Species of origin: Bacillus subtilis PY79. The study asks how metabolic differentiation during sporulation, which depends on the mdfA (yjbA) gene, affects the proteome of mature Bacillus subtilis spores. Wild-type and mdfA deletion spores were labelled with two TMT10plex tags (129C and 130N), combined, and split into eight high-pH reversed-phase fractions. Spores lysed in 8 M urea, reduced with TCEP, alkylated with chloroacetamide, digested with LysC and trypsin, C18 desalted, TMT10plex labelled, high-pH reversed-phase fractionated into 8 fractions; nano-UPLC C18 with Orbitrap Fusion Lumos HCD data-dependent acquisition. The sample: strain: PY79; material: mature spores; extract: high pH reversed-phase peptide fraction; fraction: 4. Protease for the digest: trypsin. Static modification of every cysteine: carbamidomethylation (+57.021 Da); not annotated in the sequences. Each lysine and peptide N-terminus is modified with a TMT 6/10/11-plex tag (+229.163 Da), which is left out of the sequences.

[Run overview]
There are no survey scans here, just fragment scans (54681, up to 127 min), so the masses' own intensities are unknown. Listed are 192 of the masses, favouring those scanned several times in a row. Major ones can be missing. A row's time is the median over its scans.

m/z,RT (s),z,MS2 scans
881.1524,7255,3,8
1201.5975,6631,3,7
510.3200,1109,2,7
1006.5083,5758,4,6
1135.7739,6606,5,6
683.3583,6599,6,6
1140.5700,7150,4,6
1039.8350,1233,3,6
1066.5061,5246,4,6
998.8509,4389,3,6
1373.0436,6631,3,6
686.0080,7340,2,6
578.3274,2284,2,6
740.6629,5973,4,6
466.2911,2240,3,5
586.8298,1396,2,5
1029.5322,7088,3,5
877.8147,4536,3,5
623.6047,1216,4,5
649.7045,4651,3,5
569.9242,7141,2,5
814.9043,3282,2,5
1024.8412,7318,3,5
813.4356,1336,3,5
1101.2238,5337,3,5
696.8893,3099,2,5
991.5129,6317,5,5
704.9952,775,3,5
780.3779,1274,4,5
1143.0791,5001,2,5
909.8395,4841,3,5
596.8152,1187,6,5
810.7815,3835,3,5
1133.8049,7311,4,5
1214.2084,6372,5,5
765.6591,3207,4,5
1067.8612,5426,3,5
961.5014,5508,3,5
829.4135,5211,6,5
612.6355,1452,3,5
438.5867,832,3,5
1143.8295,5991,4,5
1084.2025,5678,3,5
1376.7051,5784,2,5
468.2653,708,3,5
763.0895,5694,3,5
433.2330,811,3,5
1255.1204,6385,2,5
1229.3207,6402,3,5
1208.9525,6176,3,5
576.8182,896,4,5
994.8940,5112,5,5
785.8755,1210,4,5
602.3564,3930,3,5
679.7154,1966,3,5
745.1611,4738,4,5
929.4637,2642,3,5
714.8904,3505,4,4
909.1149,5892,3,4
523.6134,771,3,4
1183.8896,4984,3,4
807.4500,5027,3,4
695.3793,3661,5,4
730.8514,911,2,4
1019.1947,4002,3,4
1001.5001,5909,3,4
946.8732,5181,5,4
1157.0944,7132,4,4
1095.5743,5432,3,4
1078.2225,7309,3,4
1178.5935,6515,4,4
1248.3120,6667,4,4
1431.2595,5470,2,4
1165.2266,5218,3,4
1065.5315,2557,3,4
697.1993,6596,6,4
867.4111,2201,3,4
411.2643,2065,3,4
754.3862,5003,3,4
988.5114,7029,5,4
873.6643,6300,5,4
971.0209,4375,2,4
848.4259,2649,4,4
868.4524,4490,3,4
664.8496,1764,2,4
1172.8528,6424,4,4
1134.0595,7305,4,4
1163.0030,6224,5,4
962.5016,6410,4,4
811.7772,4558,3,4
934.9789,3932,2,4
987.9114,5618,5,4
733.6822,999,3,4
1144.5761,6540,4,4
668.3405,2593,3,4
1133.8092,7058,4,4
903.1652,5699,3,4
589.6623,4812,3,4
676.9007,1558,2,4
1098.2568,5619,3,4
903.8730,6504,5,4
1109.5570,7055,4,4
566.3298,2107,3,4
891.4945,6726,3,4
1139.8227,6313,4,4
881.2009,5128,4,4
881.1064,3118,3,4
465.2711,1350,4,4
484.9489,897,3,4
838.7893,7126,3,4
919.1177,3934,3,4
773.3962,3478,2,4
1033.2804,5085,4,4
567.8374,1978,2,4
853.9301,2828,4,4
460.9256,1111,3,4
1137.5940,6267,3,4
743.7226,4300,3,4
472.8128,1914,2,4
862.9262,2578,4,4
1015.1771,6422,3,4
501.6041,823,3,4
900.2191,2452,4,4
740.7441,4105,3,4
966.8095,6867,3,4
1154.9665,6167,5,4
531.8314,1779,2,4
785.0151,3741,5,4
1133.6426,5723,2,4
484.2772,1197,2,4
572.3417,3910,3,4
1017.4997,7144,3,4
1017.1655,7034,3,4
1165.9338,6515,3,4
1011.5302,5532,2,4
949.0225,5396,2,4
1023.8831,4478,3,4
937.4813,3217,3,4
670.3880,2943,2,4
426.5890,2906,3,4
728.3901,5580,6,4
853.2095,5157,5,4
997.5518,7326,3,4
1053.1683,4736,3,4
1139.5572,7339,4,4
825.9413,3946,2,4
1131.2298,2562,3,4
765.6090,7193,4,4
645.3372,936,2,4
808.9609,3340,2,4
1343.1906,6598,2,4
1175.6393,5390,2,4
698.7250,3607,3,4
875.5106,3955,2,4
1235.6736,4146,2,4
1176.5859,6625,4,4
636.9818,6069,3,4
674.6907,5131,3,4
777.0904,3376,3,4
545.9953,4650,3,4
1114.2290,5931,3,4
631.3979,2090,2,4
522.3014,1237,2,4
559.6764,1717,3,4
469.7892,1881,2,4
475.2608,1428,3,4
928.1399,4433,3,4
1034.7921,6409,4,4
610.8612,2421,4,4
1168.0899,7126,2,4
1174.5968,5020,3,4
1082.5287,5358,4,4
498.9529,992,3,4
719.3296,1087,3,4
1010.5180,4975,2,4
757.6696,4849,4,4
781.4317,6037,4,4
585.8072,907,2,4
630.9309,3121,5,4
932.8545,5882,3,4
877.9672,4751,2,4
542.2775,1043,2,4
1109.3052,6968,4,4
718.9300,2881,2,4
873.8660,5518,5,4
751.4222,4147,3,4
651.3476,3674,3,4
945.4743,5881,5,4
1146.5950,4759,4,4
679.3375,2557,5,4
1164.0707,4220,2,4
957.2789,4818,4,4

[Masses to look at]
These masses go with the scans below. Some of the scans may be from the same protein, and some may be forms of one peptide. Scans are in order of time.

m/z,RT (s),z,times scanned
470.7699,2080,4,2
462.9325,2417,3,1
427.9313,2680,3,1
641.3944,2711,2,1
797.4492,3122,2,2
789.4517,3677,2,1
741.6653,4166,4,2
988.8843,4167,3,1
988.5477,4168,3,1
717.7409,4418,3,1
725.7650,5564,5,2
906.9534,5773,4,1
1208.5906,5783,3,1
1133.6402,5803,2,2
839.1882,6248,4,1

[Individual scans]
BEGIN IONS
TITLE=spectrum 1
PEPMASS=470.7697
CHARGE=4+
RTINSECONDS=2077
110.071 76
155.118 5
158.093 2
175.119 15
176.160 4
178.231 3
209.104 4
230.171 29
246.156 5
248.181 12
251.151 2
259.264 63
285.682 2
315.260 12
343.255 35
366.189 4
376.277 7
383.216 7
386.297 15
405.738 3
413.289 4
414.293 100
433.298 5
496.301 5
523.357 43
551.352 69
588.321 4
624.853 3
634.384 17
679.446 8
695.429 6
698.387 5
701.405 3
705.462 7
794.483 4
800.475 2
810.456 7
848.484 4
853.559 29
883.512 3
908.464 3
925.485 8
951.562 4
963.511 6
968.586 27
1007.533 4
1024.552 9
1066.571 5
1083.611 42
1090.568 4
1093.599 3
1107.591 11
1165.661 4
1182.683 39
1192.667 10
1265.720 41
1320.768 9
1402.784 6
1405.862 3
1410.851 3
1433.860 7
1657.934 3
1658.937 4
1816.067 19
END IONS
Peak assignments: 110.071: imm H, 158.093: y1-NH3, 175.119: y1, 209.104: internal-AH, 230.171: whole tag, 246.156: y2, 251.151: internal-LH, 315.260: a1, 343.255: b1, 366.189: y3-NH3, 383.216: y3, 386.297: a2, 414.293: b2, 496.301: y4, 523.357: a3, 551.352: b3, 588.321: internal-DDK, 679.446: internal-KLHA, 698.387: b4, 701.405: internal-DDKL, 848.484: b6-CH4SO, 853.559: y5, 951.562: y6-NH3, 963.511: b7-CH4SO, 968.586: y6, 1083.611: y7, 1165.661: y8-NH3, 1182.683: y8, 1265.720: y9-CH4SO, 1320.768: b8-CH4SO, 1402.784: y10-CH4SO, 1433.860: b9-CH4SO
Proposed peptide: LAHM[+15.9949]VDDKLHAR (prob. 0.99)

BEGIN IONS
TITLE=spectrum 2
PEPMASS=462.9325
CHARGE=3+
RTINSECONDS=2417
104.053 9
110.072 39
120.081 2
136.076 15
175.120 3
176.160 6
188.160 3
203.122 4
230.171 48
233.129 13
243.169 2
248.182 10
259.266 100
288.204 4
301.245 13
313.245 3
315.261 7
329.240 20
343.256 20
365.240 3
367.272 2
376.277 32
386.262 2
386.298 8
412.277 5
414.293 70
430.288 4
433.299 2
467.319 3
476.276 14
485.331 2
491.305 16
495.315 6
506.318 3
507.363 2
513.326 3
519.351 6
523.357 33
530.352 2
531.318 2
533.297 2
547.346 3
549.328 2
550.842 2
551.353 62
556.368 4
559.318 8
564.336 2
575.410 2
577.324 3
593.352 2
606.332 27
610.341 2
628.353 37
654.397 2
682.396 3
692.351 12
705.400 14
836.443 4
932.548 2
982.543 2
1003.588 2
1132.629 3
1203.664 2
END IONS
Against scan 1, this peptide measures about 493.27 Da lighter. Shared peaks include that scan's b1, b2 and b3.
Peak assignments: 104.053: imm M, 110.072: imm H, 230.171: whole tag, 315.261: a1, 343.256: b1, 376.277: y1, 386.298: a2, 414.293: b2, 491.305: y2, 523.357: a3, 551.353: b3, 606.332: y3, 654.397: a4, 682.396: b4, 705.400: y4, 836.443: y5
Proposed peptide: LAHMVDDK (prob. 0.99)

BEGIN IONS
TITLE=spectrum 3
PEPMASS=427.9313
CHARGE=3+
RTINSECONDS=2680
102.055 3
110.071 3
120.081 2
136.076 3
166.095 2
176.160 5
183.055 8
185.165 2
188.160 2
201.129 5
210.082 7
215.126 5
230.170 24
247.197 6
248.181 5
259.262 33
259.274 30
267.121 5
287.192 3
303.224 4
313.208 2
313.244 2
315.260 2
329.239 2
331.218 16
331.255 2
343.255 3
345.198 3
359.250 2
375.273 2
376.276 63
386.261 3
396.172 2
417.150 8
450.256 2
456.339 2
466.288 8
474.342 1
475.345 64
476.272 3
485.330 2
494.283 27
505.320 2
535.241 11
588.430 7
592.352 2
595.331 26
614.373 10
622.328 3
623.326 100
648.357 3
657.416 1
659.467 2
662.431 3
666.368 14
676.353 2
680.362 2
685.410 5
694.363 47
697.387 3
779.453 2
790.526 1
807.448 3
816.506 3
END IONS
Peak assignments: 102.055: imm E, 136.076: imm Y, 230.170: whole tag, 303.224: a1, 331.218: b1, 359.250: y1-NH3, 376.276: y1, 466.288: a2, 475.345: y2, 476.272: b2-H2O, 494.283: b2, 588.430: y3, 595.331: a3, 623.326: b3, 659.467: y4, 666.368: a4, 676.353: b4-H2O, 694.363: b4, 779.453: a5, 807.448: b5
Proposed peptide: TYEAIVK (prob. 0.99)

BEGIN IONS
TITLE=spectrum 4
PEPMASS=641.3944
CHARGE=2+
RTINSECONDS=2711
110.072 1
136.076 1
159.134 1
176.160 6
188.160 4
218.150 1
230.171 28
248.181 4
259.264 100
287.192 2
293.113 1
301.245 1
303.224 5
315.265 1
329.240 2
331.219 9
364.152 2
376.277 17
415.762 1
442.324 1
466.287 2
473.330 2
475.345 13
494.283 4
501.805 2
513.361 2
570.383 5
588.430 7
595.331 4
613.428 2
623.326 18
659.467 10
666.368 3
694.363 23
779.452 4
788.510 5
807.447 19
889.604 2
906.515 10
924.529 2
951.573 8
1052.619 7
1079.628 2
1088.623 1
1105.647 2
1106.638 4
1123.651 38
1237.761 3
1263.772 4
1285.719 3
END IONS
Same neutral mass as scan 3, at another charge. The peaks in common include scan 3's b2, b3, b4, b5, y1, y2, y3 and y4.
Peak assignments: 136.076: imm Y, 230.171: whole tag, 303.224: a1, 331.219: b1, 364.152: internal-YEA, 376.277: y1, 466.287: a2, 475.345: y2, 494.283: b2, 588.430: y3, 595.331: a3, 623.326: b3, 659.467: y4, 666.368: a4, 694.363: b4, 779.452: a5, 788.510: y5, 807.447: b5, 906.515: b6, 951.573: y6
Proposed peptide: TYEAIVK (prob. 0.99)

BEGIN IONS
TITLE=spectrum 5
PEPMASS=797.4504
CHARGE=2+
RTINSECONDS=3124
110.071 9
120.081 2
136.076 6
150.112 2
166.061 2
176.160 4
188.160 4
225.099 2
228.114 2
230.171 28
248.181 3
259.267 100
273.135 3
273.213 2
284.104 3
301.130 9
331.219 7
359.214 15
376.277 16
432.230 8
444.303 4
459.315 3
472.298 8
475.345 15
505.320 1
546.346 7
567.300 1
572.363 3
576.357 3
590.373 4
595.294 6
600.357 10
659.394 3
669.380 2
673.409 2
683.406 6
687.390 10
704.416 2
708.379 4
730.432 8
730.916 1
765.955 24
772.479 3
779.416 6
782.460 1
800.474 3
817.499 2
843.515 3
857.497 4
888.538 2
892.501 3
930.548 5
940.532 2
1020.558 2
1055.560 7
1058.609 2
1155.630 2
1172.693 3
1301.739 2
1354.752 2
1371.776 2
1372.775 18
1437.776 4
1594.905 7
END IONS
Peak assignments: 230.171: whole tag, 331.219: a1, 359.214: b1, 376.277: y1, 444.303: a2, 472.298: b2, 475.345: y2, 572.363: a3, 590.373: y3, 600.357: b3, 659.394: a4, 669.380: b4-H2O, 673.409: y4-CH4SO, 687.390: b4, 730.432: y5-CH4SO, 772.479: a5, 782.460: b5-H2O, 800.474: b5, 843.515: y6-CH4SO, 857.497: b6, 930.548: y7-CH4SO, 940.532: b7-CH4SO, 1055.560: b8-CH4SO, 1058.609: y8-CH4SO
Proposed peptide: ELQSLGM[+15.9949]DVK (prob. 0.99)

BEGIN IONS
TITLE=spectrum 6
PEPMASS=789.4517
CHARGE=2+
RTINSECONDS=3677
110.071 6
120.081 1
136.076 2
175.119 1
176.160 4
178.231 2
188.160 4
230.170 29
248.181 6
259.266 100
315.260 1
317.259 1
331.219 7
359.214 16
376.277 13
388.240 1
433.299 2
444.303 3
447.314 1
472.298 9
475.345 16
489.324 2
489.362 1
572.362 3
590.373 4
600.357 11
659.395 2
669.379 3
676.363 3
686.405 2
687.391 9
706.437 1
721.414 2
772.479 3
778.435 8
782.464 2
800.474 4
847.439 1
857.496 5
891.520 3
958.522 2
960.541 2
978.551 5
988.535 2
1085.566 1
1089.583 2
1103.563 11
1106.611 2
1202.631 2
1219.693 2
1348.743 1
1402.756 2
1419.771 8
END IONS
Compared with scan 5, the neutral mass is about 16.00 Da lighter. The peaks in common include that scan's b2, b3, b4, b5, b6, y1, y2 and y3.
Peak assignments: 230.170: whole tag, 331.219: a1, 359.214: b1, 376.277: y1, 444.303: a2, 472.298: b2, 475.345: y2, 572.362: a3, 590.373: y3, 600.357: b3, 659.395: a4, 669.379: b4-H2O, 687.391: b4, 721.414: y4, 772.479: a5, 778.435: y5, 782.464: b5-H2O, 800.474: b5, 857.496: b6, 891.520: y6, 960.541: y7-H2O, 978.551: y7, 988.535: b7, 1089.583: y8-NH3, 1103.563: b8, 1106.611: y8, 1202.631: b9, 1219.693: y9
Proposed peptide: ELQSLGMDVK (prob. 0.99)

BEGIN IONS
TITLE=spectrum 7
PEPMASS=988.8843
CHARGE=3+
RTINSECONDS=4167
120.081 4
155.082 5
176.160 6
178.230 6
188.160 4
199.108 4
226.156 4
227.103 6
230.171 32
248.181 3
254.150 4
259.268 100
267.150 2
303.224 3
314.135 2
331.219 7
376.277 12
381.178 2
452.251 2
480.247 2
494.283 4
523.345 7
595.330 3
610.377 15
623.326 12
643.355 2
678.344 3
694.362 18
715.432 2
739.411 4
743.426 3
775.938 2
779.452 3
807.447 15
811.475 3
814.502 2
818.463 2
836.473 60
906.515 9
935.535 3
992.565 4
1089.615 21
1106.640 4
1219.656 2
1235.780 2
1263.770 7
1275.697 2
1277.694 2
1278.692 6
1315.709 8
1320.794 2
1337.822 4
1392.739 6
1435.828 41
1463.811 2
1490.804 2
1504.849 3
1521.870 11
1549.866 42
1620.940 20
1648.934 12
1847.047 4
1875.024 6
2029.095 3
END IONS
Peak assignments: 120.081: imm F, 155.082: internal-PG, 199.108: internal-PE-CO, 227.103: internal-PE, 230.171: whole tag, 254.150: internal-PGV, 303.224: a1, 314.135: internal-PES, 331.219: b1, 376.277: y1, 381.178: internal-PEPG, 480.247: internal-PEPGV, 494.283: b2, 523.345: y2, 595.330: a3, 610.377: y3, 623.326: b3, 694.362: b4, 779.452: a5, 807.447: b5, 818.463: y5-H2O, 836.473: y5, 906.515: b6, 935.535: y6, 992.565: y7, 1089.615: y8, 1235.780: a7, 1263.770: b7, 1315.709: y10, 1320.794: b8, 1435.828: b9, 1521.870: a10, 1549.866: b10, 1620.940: a11, 1648.934: b11, 1847.047: a13, 1875.024: b13, 2029.095: b15
Proposed peptide: TYEAIVKGDNVPEPGVPESFK selected as M+1 (prob. 0.99)

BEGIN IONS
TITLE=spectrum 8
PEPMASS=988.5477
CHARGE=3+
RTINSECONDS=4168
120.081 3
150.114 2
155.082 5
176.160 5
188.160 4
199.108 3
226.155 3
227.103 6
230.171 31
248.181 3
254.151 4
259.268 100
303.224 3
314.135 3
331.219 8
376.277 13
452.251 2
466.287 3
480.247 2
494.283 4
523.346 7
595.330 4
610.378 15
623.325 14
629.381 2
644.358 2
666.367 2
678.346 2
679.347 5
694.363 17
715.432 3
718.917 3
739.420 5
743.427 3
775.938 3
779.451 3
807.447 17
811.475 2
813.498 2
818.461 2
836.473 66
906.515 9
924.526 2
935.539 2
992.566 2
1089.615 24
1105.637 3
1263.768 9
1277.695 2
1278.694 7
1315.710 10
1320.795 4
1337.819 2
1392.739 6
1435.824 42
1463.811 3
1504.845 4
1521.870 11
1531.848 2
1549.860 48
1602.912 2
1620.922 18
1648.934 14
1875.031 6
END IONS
Against scan 4, the neutral mass is about 1681.85 Da heavier. The peaks in common include scan 4's b1, b2, b3, b4, b5, b6 and y1.
Peak assignments: 120.081: imm F, 155.082: internal-PG, 199.108: internal-PE-CO, 227.103: internal-PE, 230.171: whole tag, 254.151: internal-PGV, 303.224: a1, 314.135: internal-PES, 331.219: b1, 376.277: y1, 466.287: a2, 480.247: internal-PEPGV, 494.283: b2, 523.346: y2, 595.330: a3, 610.378: y3, 623.325: b3, 629.381: internal-VKGD, 644.358: internal-KGDN, 666.367: a4, 694.363: b4, 739.420: y4, 779.451: a5, 807.447: b5, 818.461: y5-H2O, 836.473: y5, 906.515: b6, 935.539: y6, 992.566: y7, 1089.615: y8, 1263.768: b7, 1315.710: y10, 1320.795: b8, 1435.824: b9, 1521.870: a10, 1531.848: b10-H2O, 1549.860: b10, 1648.934: b11, 1875.031: b13
Proposed peptide: TYEAIVKGDNVPEPGVPESFK (prob. 0.99)

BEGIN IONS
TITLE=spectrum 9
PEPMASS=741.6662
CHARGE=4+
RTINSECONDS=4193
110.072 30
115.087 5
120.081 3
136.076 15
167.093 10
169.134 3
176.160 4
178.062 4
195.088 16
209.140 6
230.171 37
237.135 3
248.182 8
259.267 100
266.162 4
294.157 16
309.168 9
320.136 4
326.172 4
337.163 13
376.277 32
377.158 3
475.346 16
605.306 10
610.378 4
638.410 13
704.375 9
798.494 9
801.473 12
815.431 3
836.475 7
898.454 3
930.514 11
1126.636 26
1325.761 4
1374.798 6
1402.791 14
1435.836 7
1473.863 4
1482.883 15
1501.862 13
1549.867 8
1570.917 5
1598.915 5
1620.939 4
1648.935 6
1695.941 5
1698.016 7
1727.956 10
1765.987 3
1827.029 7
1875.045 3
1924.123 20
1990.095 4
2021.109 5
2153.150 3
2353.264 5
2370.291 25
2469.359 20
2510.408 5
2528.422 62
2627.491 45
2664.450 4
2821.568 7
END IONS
The same neutral mass as scan 8, in a different charge state and at about the same time. Recurring here: that scan's b9, b10, b11, b13, y1, y3 and y5.
Peak assignments: 120.081: imm F, 136.076: imm Y, 230.171: whole tag, 376.277: y1, 610.378: y3, 836.475: y5, 1126.636: y17-H2O++, 1435.836: b9, 1549.867: b10, 1620.939: a11, 1648.935: b11, 1875.045: b13
Proposed peptide: TYEAIVKGDNVPEPGVPESFK (prob. 0.90)

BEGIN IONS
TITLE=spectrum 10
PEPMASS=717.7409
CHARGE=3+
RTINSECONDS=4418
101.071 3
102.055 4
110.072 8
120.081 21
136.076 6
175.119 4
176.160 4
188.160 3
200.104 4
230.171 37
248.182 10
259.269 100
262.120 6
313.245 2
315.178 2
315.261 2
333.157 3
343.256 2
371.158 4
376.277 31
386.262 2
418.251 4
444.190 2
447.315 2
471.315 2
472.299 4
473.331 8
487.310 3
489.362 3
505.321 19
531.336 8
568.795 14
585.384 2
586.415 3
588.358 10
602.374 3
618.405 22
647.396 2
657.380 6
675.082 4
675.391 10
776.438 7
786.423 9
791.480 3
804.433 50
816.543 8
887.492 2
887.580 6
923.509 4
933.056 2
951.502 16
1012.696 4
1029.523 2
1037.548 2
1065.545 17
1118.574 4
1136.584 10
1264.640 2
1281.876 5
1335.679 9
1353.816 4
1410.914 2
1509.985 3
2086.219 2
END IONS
Peak assignments: 101.071: imm Q, 102.055: imm E, 120.081: imm F, 200.104: internal-AQ, 230.171: whole tag, 262.120: internal-FN, 333.157: internal-FNA, 376.277: y1, 418.251: b2, 487.310: y2-H2O, 505.321: y2, 531.336: b3, 588.358: b4, 618.405: y3, 647.396: a5, 657.380: b5-H2O, 675.391: b5, 776.438: a6, 786.423: b6-H2O, 804.433: b6, 816.543: y5, 887.580: y6, 923.509: a7, 951.502: b7, 1037.548: a8, 1065.545: b8, 1118.574: b9-H2O, 1136.584: b9, 1264.640: b10, 1335.679: b11
Proposed peptide: STLGSEFNAQAVVLEK (prob. 0.99)

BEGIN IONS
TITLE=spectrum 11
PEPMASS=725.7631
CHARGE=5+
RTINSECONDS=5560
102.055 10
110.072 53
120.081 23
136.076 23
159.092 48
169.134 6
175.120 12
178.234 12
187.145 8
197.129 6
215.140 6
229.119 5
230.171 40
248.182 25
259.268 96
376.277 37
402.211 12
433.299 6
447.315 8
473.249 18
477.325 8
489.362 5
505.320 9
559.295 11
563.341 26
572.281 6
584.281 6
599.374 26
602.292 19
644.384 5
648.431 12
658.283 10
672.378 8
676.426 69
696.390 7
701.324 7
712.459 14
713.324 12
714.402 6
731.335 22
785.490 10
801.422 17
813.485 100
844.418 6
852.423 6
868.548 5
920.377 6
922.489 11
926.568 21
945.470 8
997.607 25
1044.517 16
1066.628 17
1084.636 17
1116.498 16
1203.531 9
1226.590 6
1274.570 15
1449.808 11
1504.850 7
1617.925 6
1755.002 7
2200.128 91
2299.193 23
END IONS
Peak assignments: 102.055: imm E, 110.072: imm H, 120.081: imm F, 136.076: imm Y, 159.092: imm W, 169.134: internal-PV-CO, 175.120: y1, 187.145: internal-TL-CO, 197.129: internal-PV, 215.140: internal-TL, 230.171: whole tag, 402.211: y4-CH4SO, 473.249: y5-CH4SO, 563.341: b3, 602.292: y6-CH4SO, 648.431: a4, 676.426: b4, 731.335: y7-CH4SO, 785.490: a5, 813.485: b5, 844.418: y8-CH4SO, 926.568: b6, 945.470: y9-CH4SO, 997.607: b7, 1066.628: b8-H2O, 1084.636: b8, 2200.128: b18, 2299.193: b19
Proposed peptide: YLGIHIASPVFDGAREEDVWETLEEAGM[+15.9949]SR selected as M+2 (prob. 0.80) or YLGIHIASPVFDGAREEDVW[+15.9949]ETLEEAGMSR selected as M+2 (prob. 0.10)

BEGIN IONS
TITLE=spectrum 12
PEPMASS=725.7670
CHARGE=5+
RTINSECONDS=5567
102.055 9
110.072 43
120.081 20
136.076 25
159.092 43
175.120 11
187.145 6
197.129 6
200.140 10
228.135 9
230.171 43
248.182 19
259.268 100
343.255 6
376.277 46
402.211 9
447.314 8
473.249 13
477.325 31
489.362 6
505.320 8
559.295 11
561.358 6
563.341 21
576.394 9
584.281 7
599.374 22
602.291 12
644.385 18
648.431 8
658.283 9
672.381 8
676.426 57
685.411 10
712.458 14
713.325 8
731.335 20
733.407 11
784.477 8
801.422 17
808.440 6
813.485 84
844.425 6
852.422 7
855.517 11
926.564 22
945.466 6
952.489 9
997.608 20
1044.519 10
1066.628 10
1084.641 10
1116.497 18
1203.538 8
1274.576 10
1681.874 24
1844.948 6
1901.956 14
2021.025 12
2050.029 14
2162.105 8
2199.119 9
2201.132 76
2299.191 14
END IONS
Peak assignments: 102.055: imm E, 110.072: imm H, 120.081: imm F, 136.076: imm Y, 159.092: imm W, 175.120: y1, 230.171: whole tag, 402.211: y4-CH4SO, 473.249: y5-CH4SO, 563.341: b3, 602.291: y6-CH4SO, 648.431: a4, 676.426: b4, 731.335: y7-CH4SO, 813.485: b5, 844.425: y8-CH4SO, 926.564: b6, 945.466: y9-CH4SO, 997.608: b7, 1066.628: b8-H2O, 1084.641: b8, 2299.191: b19
Proposed peptide: YLGIHIASPVFDGAREEDVWETLEEAGM[+15.9949]SR selected as M+2 (prob. 0.80) or YLGIHIASPVFDGAREEDVW[+15.9949]ETLEEAGMSR selected as M+2 (prob. 0.10)

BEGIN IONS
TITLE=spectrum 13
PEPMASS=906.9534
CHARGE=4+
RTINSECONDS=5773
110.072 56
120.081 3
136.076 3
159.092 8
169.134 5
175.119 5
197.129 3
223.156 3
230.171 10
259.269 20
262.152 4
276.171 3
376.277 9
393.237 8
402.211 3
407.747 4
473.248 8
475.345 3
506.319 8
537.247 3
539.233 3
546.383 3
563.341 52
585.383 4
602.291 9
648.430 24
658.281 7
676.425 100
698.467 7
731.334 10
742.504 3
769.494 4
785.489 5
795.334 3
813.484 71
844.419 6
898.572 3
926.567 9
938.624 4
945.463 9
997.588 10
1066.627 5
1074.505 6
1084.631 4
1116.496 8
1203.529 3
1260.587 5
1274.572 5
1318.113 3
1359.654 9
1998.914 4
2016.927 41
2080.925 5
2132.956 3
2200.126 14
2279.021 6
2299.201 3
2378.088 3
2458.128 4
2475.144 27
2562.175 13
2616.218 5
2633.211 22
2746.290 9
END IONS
Peak assignments: 110.072: imm H, 120.081: imm F, 136.076: imm Y, 159.092: imm W, 169.134: internal-PV-CO, 175.119: y1, 197.129: internal-PV, 230.171: whole tag, 262.152: y2, 393.237: b1, 402.211: y4-CH4SO, 473.248: y5-CH4SO, 506.319: b2, 537.247: y5, 563.341: b3, 602.291: y6-CH4SO, 648.430: a4, 676.425: b4, 731.334: y7-CH4SO, 785.489: a5, 795.334: y7, 813.484: b5, 844.419: y8-CH4SO, 898.572: a6, 926.567: b6, 945.463: y9-CH4SO, 1066.627: b8-H2O, 1074.505: y10-CH4SO, 1084.631: b8, 1260.587: y11-CH4SO, 1359.654: y12-CH4SO, 2016.927: y18-CH4SO, 2080.925: y18, 2200.126: b18, 2279.021: y20-CH4SO, 2299.201: b19, 2378.088: y21-CH4SO, 2475.144: y22-CH4SO, 2562.175: y23-CH4SO, 2633.211: y24-CH4SO, 2746.290: y25-CH4SO
Proposed peptide: YLGIHIASPVFDGAREEDVWETLEEAGM[+15.9949]SR selected as M+2 (prob. 0.99)

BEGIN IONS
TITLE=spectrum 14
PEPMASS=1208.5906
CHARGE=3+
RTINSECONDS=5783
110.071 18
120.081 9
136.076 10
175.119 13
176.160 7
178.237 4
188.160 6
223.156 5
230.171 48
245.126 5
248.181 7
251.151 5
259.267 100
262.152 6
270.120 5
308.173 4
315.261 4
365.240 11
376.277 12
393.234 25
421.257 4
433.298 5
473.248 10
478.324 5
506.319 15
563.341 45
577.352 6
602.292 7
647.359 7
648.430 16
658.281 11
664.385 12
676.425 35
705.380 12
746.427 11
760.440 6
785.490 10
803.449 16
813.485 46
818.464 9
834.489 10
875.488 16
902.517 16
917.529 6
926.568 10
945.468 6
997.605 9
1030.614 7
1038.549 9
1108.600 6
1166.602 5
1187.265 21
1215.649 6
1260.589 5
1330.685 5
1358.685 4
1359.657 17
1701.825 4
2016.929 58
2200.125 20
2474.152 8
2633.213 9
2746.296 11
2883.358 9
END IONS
Peak assignments: 110.071: imm H, 120.081: imm F, 136.076: imm Y, 175.119: y1, 230.171: whole tag, 245.126: y2-NH3, 262.152: y2, 308.173: internal-GIH, 365.240: a1, 393.234: b1, 421.257: internal-LGIH, 473.248: y5-CH4SO, 478.324: a2, 506.319: b2, 563.341: b3, 602.292: y6-CH4SO, 648.430: a4, 676.425: b4, 785.490: a5, 813.485: b5, 926.568: b6, 945.468: y9-CH4SO, 997.605: b7, 1260.589: y11-CH4SO, 1359.657: y12-CH4SO, 2016.929: y18-CH4SO, 2200.125: b18, 2633.213: y24-CH4SO, 2746.296: y25-CH4SO, 2883.358: y26-CH4SO
Proposed peptide: YLGIHIASPVFDGAREEDVWETLEEAGM[+15.9949]SR selected as M+1 (prob. 0.35) or other (prob. 0.65)

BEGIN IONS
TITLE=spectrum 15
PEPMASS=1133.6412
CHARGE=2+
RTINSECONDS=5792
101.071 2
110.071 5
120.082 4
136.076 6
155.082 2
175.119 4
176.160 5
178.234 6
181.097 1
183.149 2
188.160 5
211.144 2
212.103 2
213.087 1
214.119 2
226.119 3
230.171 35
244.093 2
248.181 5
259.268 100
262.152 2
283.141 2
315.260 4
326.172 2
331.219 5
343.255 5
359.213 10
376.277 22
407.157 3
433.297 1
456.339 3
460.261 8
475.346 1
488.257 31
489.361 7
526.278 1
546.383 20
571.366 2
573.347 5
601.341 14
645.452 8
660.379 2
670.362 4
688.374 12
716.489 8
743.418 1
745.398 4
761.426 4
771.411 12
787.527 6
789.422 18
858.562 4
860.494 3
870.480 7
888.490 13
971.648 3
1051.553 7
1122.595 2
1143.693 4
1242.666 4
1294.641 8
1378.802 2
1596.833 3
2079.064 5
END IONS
Peak assignments: no ion series assigned
Proposed peptide: not identified
Several fragments fit a peptide of similar m/z: EEISTVYAGDIAAAVGLK (2+, m/z 1133.14): 376.277: y1, 488.257: b2, 489.361: y2, 546.383: y3, 601.341: b3, 645.452: y4, 688.374: b4, 716.489: y5, 787.527: y6, 789.422: b5, 858.562: y7, 888.490: b6, 971.648: y8, 1051.553: b7, 1122.595: b8, 1143.693: y10, 1294.641: b10

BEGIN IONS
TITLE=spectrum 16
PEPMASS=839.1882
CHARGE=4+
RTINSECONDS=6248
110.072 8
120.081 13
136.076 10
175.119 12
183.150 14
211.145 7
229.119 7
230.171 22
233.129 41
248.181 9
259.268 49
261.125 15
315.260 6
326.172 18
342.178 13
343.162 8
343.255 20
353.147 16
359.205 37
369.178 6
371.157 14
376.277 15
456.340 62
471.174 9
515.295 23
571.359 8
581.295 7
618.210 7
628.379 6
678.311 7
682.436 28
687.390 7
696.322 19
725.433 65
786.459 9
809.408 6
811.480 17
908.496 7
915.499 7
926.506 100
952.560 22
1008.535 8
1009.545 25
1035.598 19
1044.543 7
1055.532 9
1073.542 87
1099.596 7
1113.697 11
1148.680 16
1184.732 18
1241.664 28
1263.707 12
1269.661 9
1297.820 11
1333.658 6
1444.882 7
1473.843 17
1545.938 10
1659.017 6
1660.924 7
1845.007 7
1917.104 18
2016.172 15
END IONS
Peak assignments: 136.076: imm Y, 175.119: y1, 183.150: internal-LP-CO, 211.145: internal-LP, 229.119: internal-ID, 230.171: whole tag, 233.129: internal-PY-CO, 261.125: internal-PY, 315.260: a1, 326.172: internal-LPD, 342.178: y3-NH3, 343.255: b1, 359.205: y3, 371.157: internal-PDGT, 456.340: b2, 471.174: internal-PEED, 515.295: y5, 581.295: internal-PDGTPI, 618.210: internal-PEEDM[+15.9949], 628.379: y6, 682.436: b4, 725.433: y7, 811.480: b5, 908.496: b6-H2O, 926.506: b6, 952.560: y9, 1009.545: b7-CH4SO, 1035.598: y10-CH4SO, 1055.532: b7-H2O, 1073.542: b7, 1099.596: y10, 1148.680: y11-CH4SO, 1263.707: y12-CH4SO, 1269.661: b9-CH4SO, 1333.658: b9, 1473.843: y14-CH4SO
Proposed peptide: ILPEEDM[+15.9949]PYLPDGTPIDIM[+15.9949]LNPLGVPSR (prob. 0.99)

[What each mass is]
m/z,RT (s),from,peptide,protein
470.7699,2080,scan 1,LAHM[+15.9949]VDDKLHAR,rpoB
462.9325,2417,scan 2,LAHMVDDK,rpoB
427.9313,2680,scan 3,TYEAIVK,rpoB
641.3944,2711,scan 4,TYEAIVK,rpoB
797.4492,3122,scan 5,ELQSLGM[+15.9949]DVK,rpoB
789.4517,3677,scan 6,ELQSLGMDVK,rpoB
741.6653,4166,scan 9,TYEAIVKGDNVPEPGVPESFK,rpoB
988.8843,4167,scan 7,TYEAIVKGDNVPEPGVPESFK selected as M+1,rpoB
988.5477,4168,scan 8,TYEAIVKGDNVPEPGVPESFK,rpoB
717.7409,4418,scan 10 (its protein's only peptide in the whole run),STLGSEFNAQAVVLEK,yodQ (rests on one peptide)
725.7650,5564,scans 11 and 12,YLGIHIASPVFDGAREEDVWETLEEAGM[+15.9949]SR selected as M+2 (site uncertain),rpoB
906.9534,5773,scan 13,YLGIHIASPVFDGAREEDVWETLEEAGM[+15.9949]SR selected as M+2,rpoB
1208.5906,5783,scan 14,YLGIHIASPVFDGAREEDVWETLEEAGM[+15.9949]SR selected as M+1 (only a guess),"rpoB, if the peptide is right"
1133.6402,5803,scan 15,no label,-
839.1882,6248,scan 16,ILPEEDM[+15.9949]PYLPDGTPIDIM[+15.9949]LNPLGVPSR,rpoB

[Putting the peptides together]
- Scans 1, 2, 3, 4, 5, 6, 7, 8, 9, 11, 12, 13 and 16: 7 peptides of DNA-directed RNA polymerase subunit beta (rpoB, P37870). These scans cover residues 938-965, 982-1011, 1040-1051, 1109-1129 and 1134-1143 of its 1193 residues. Scan 14 may belong here too.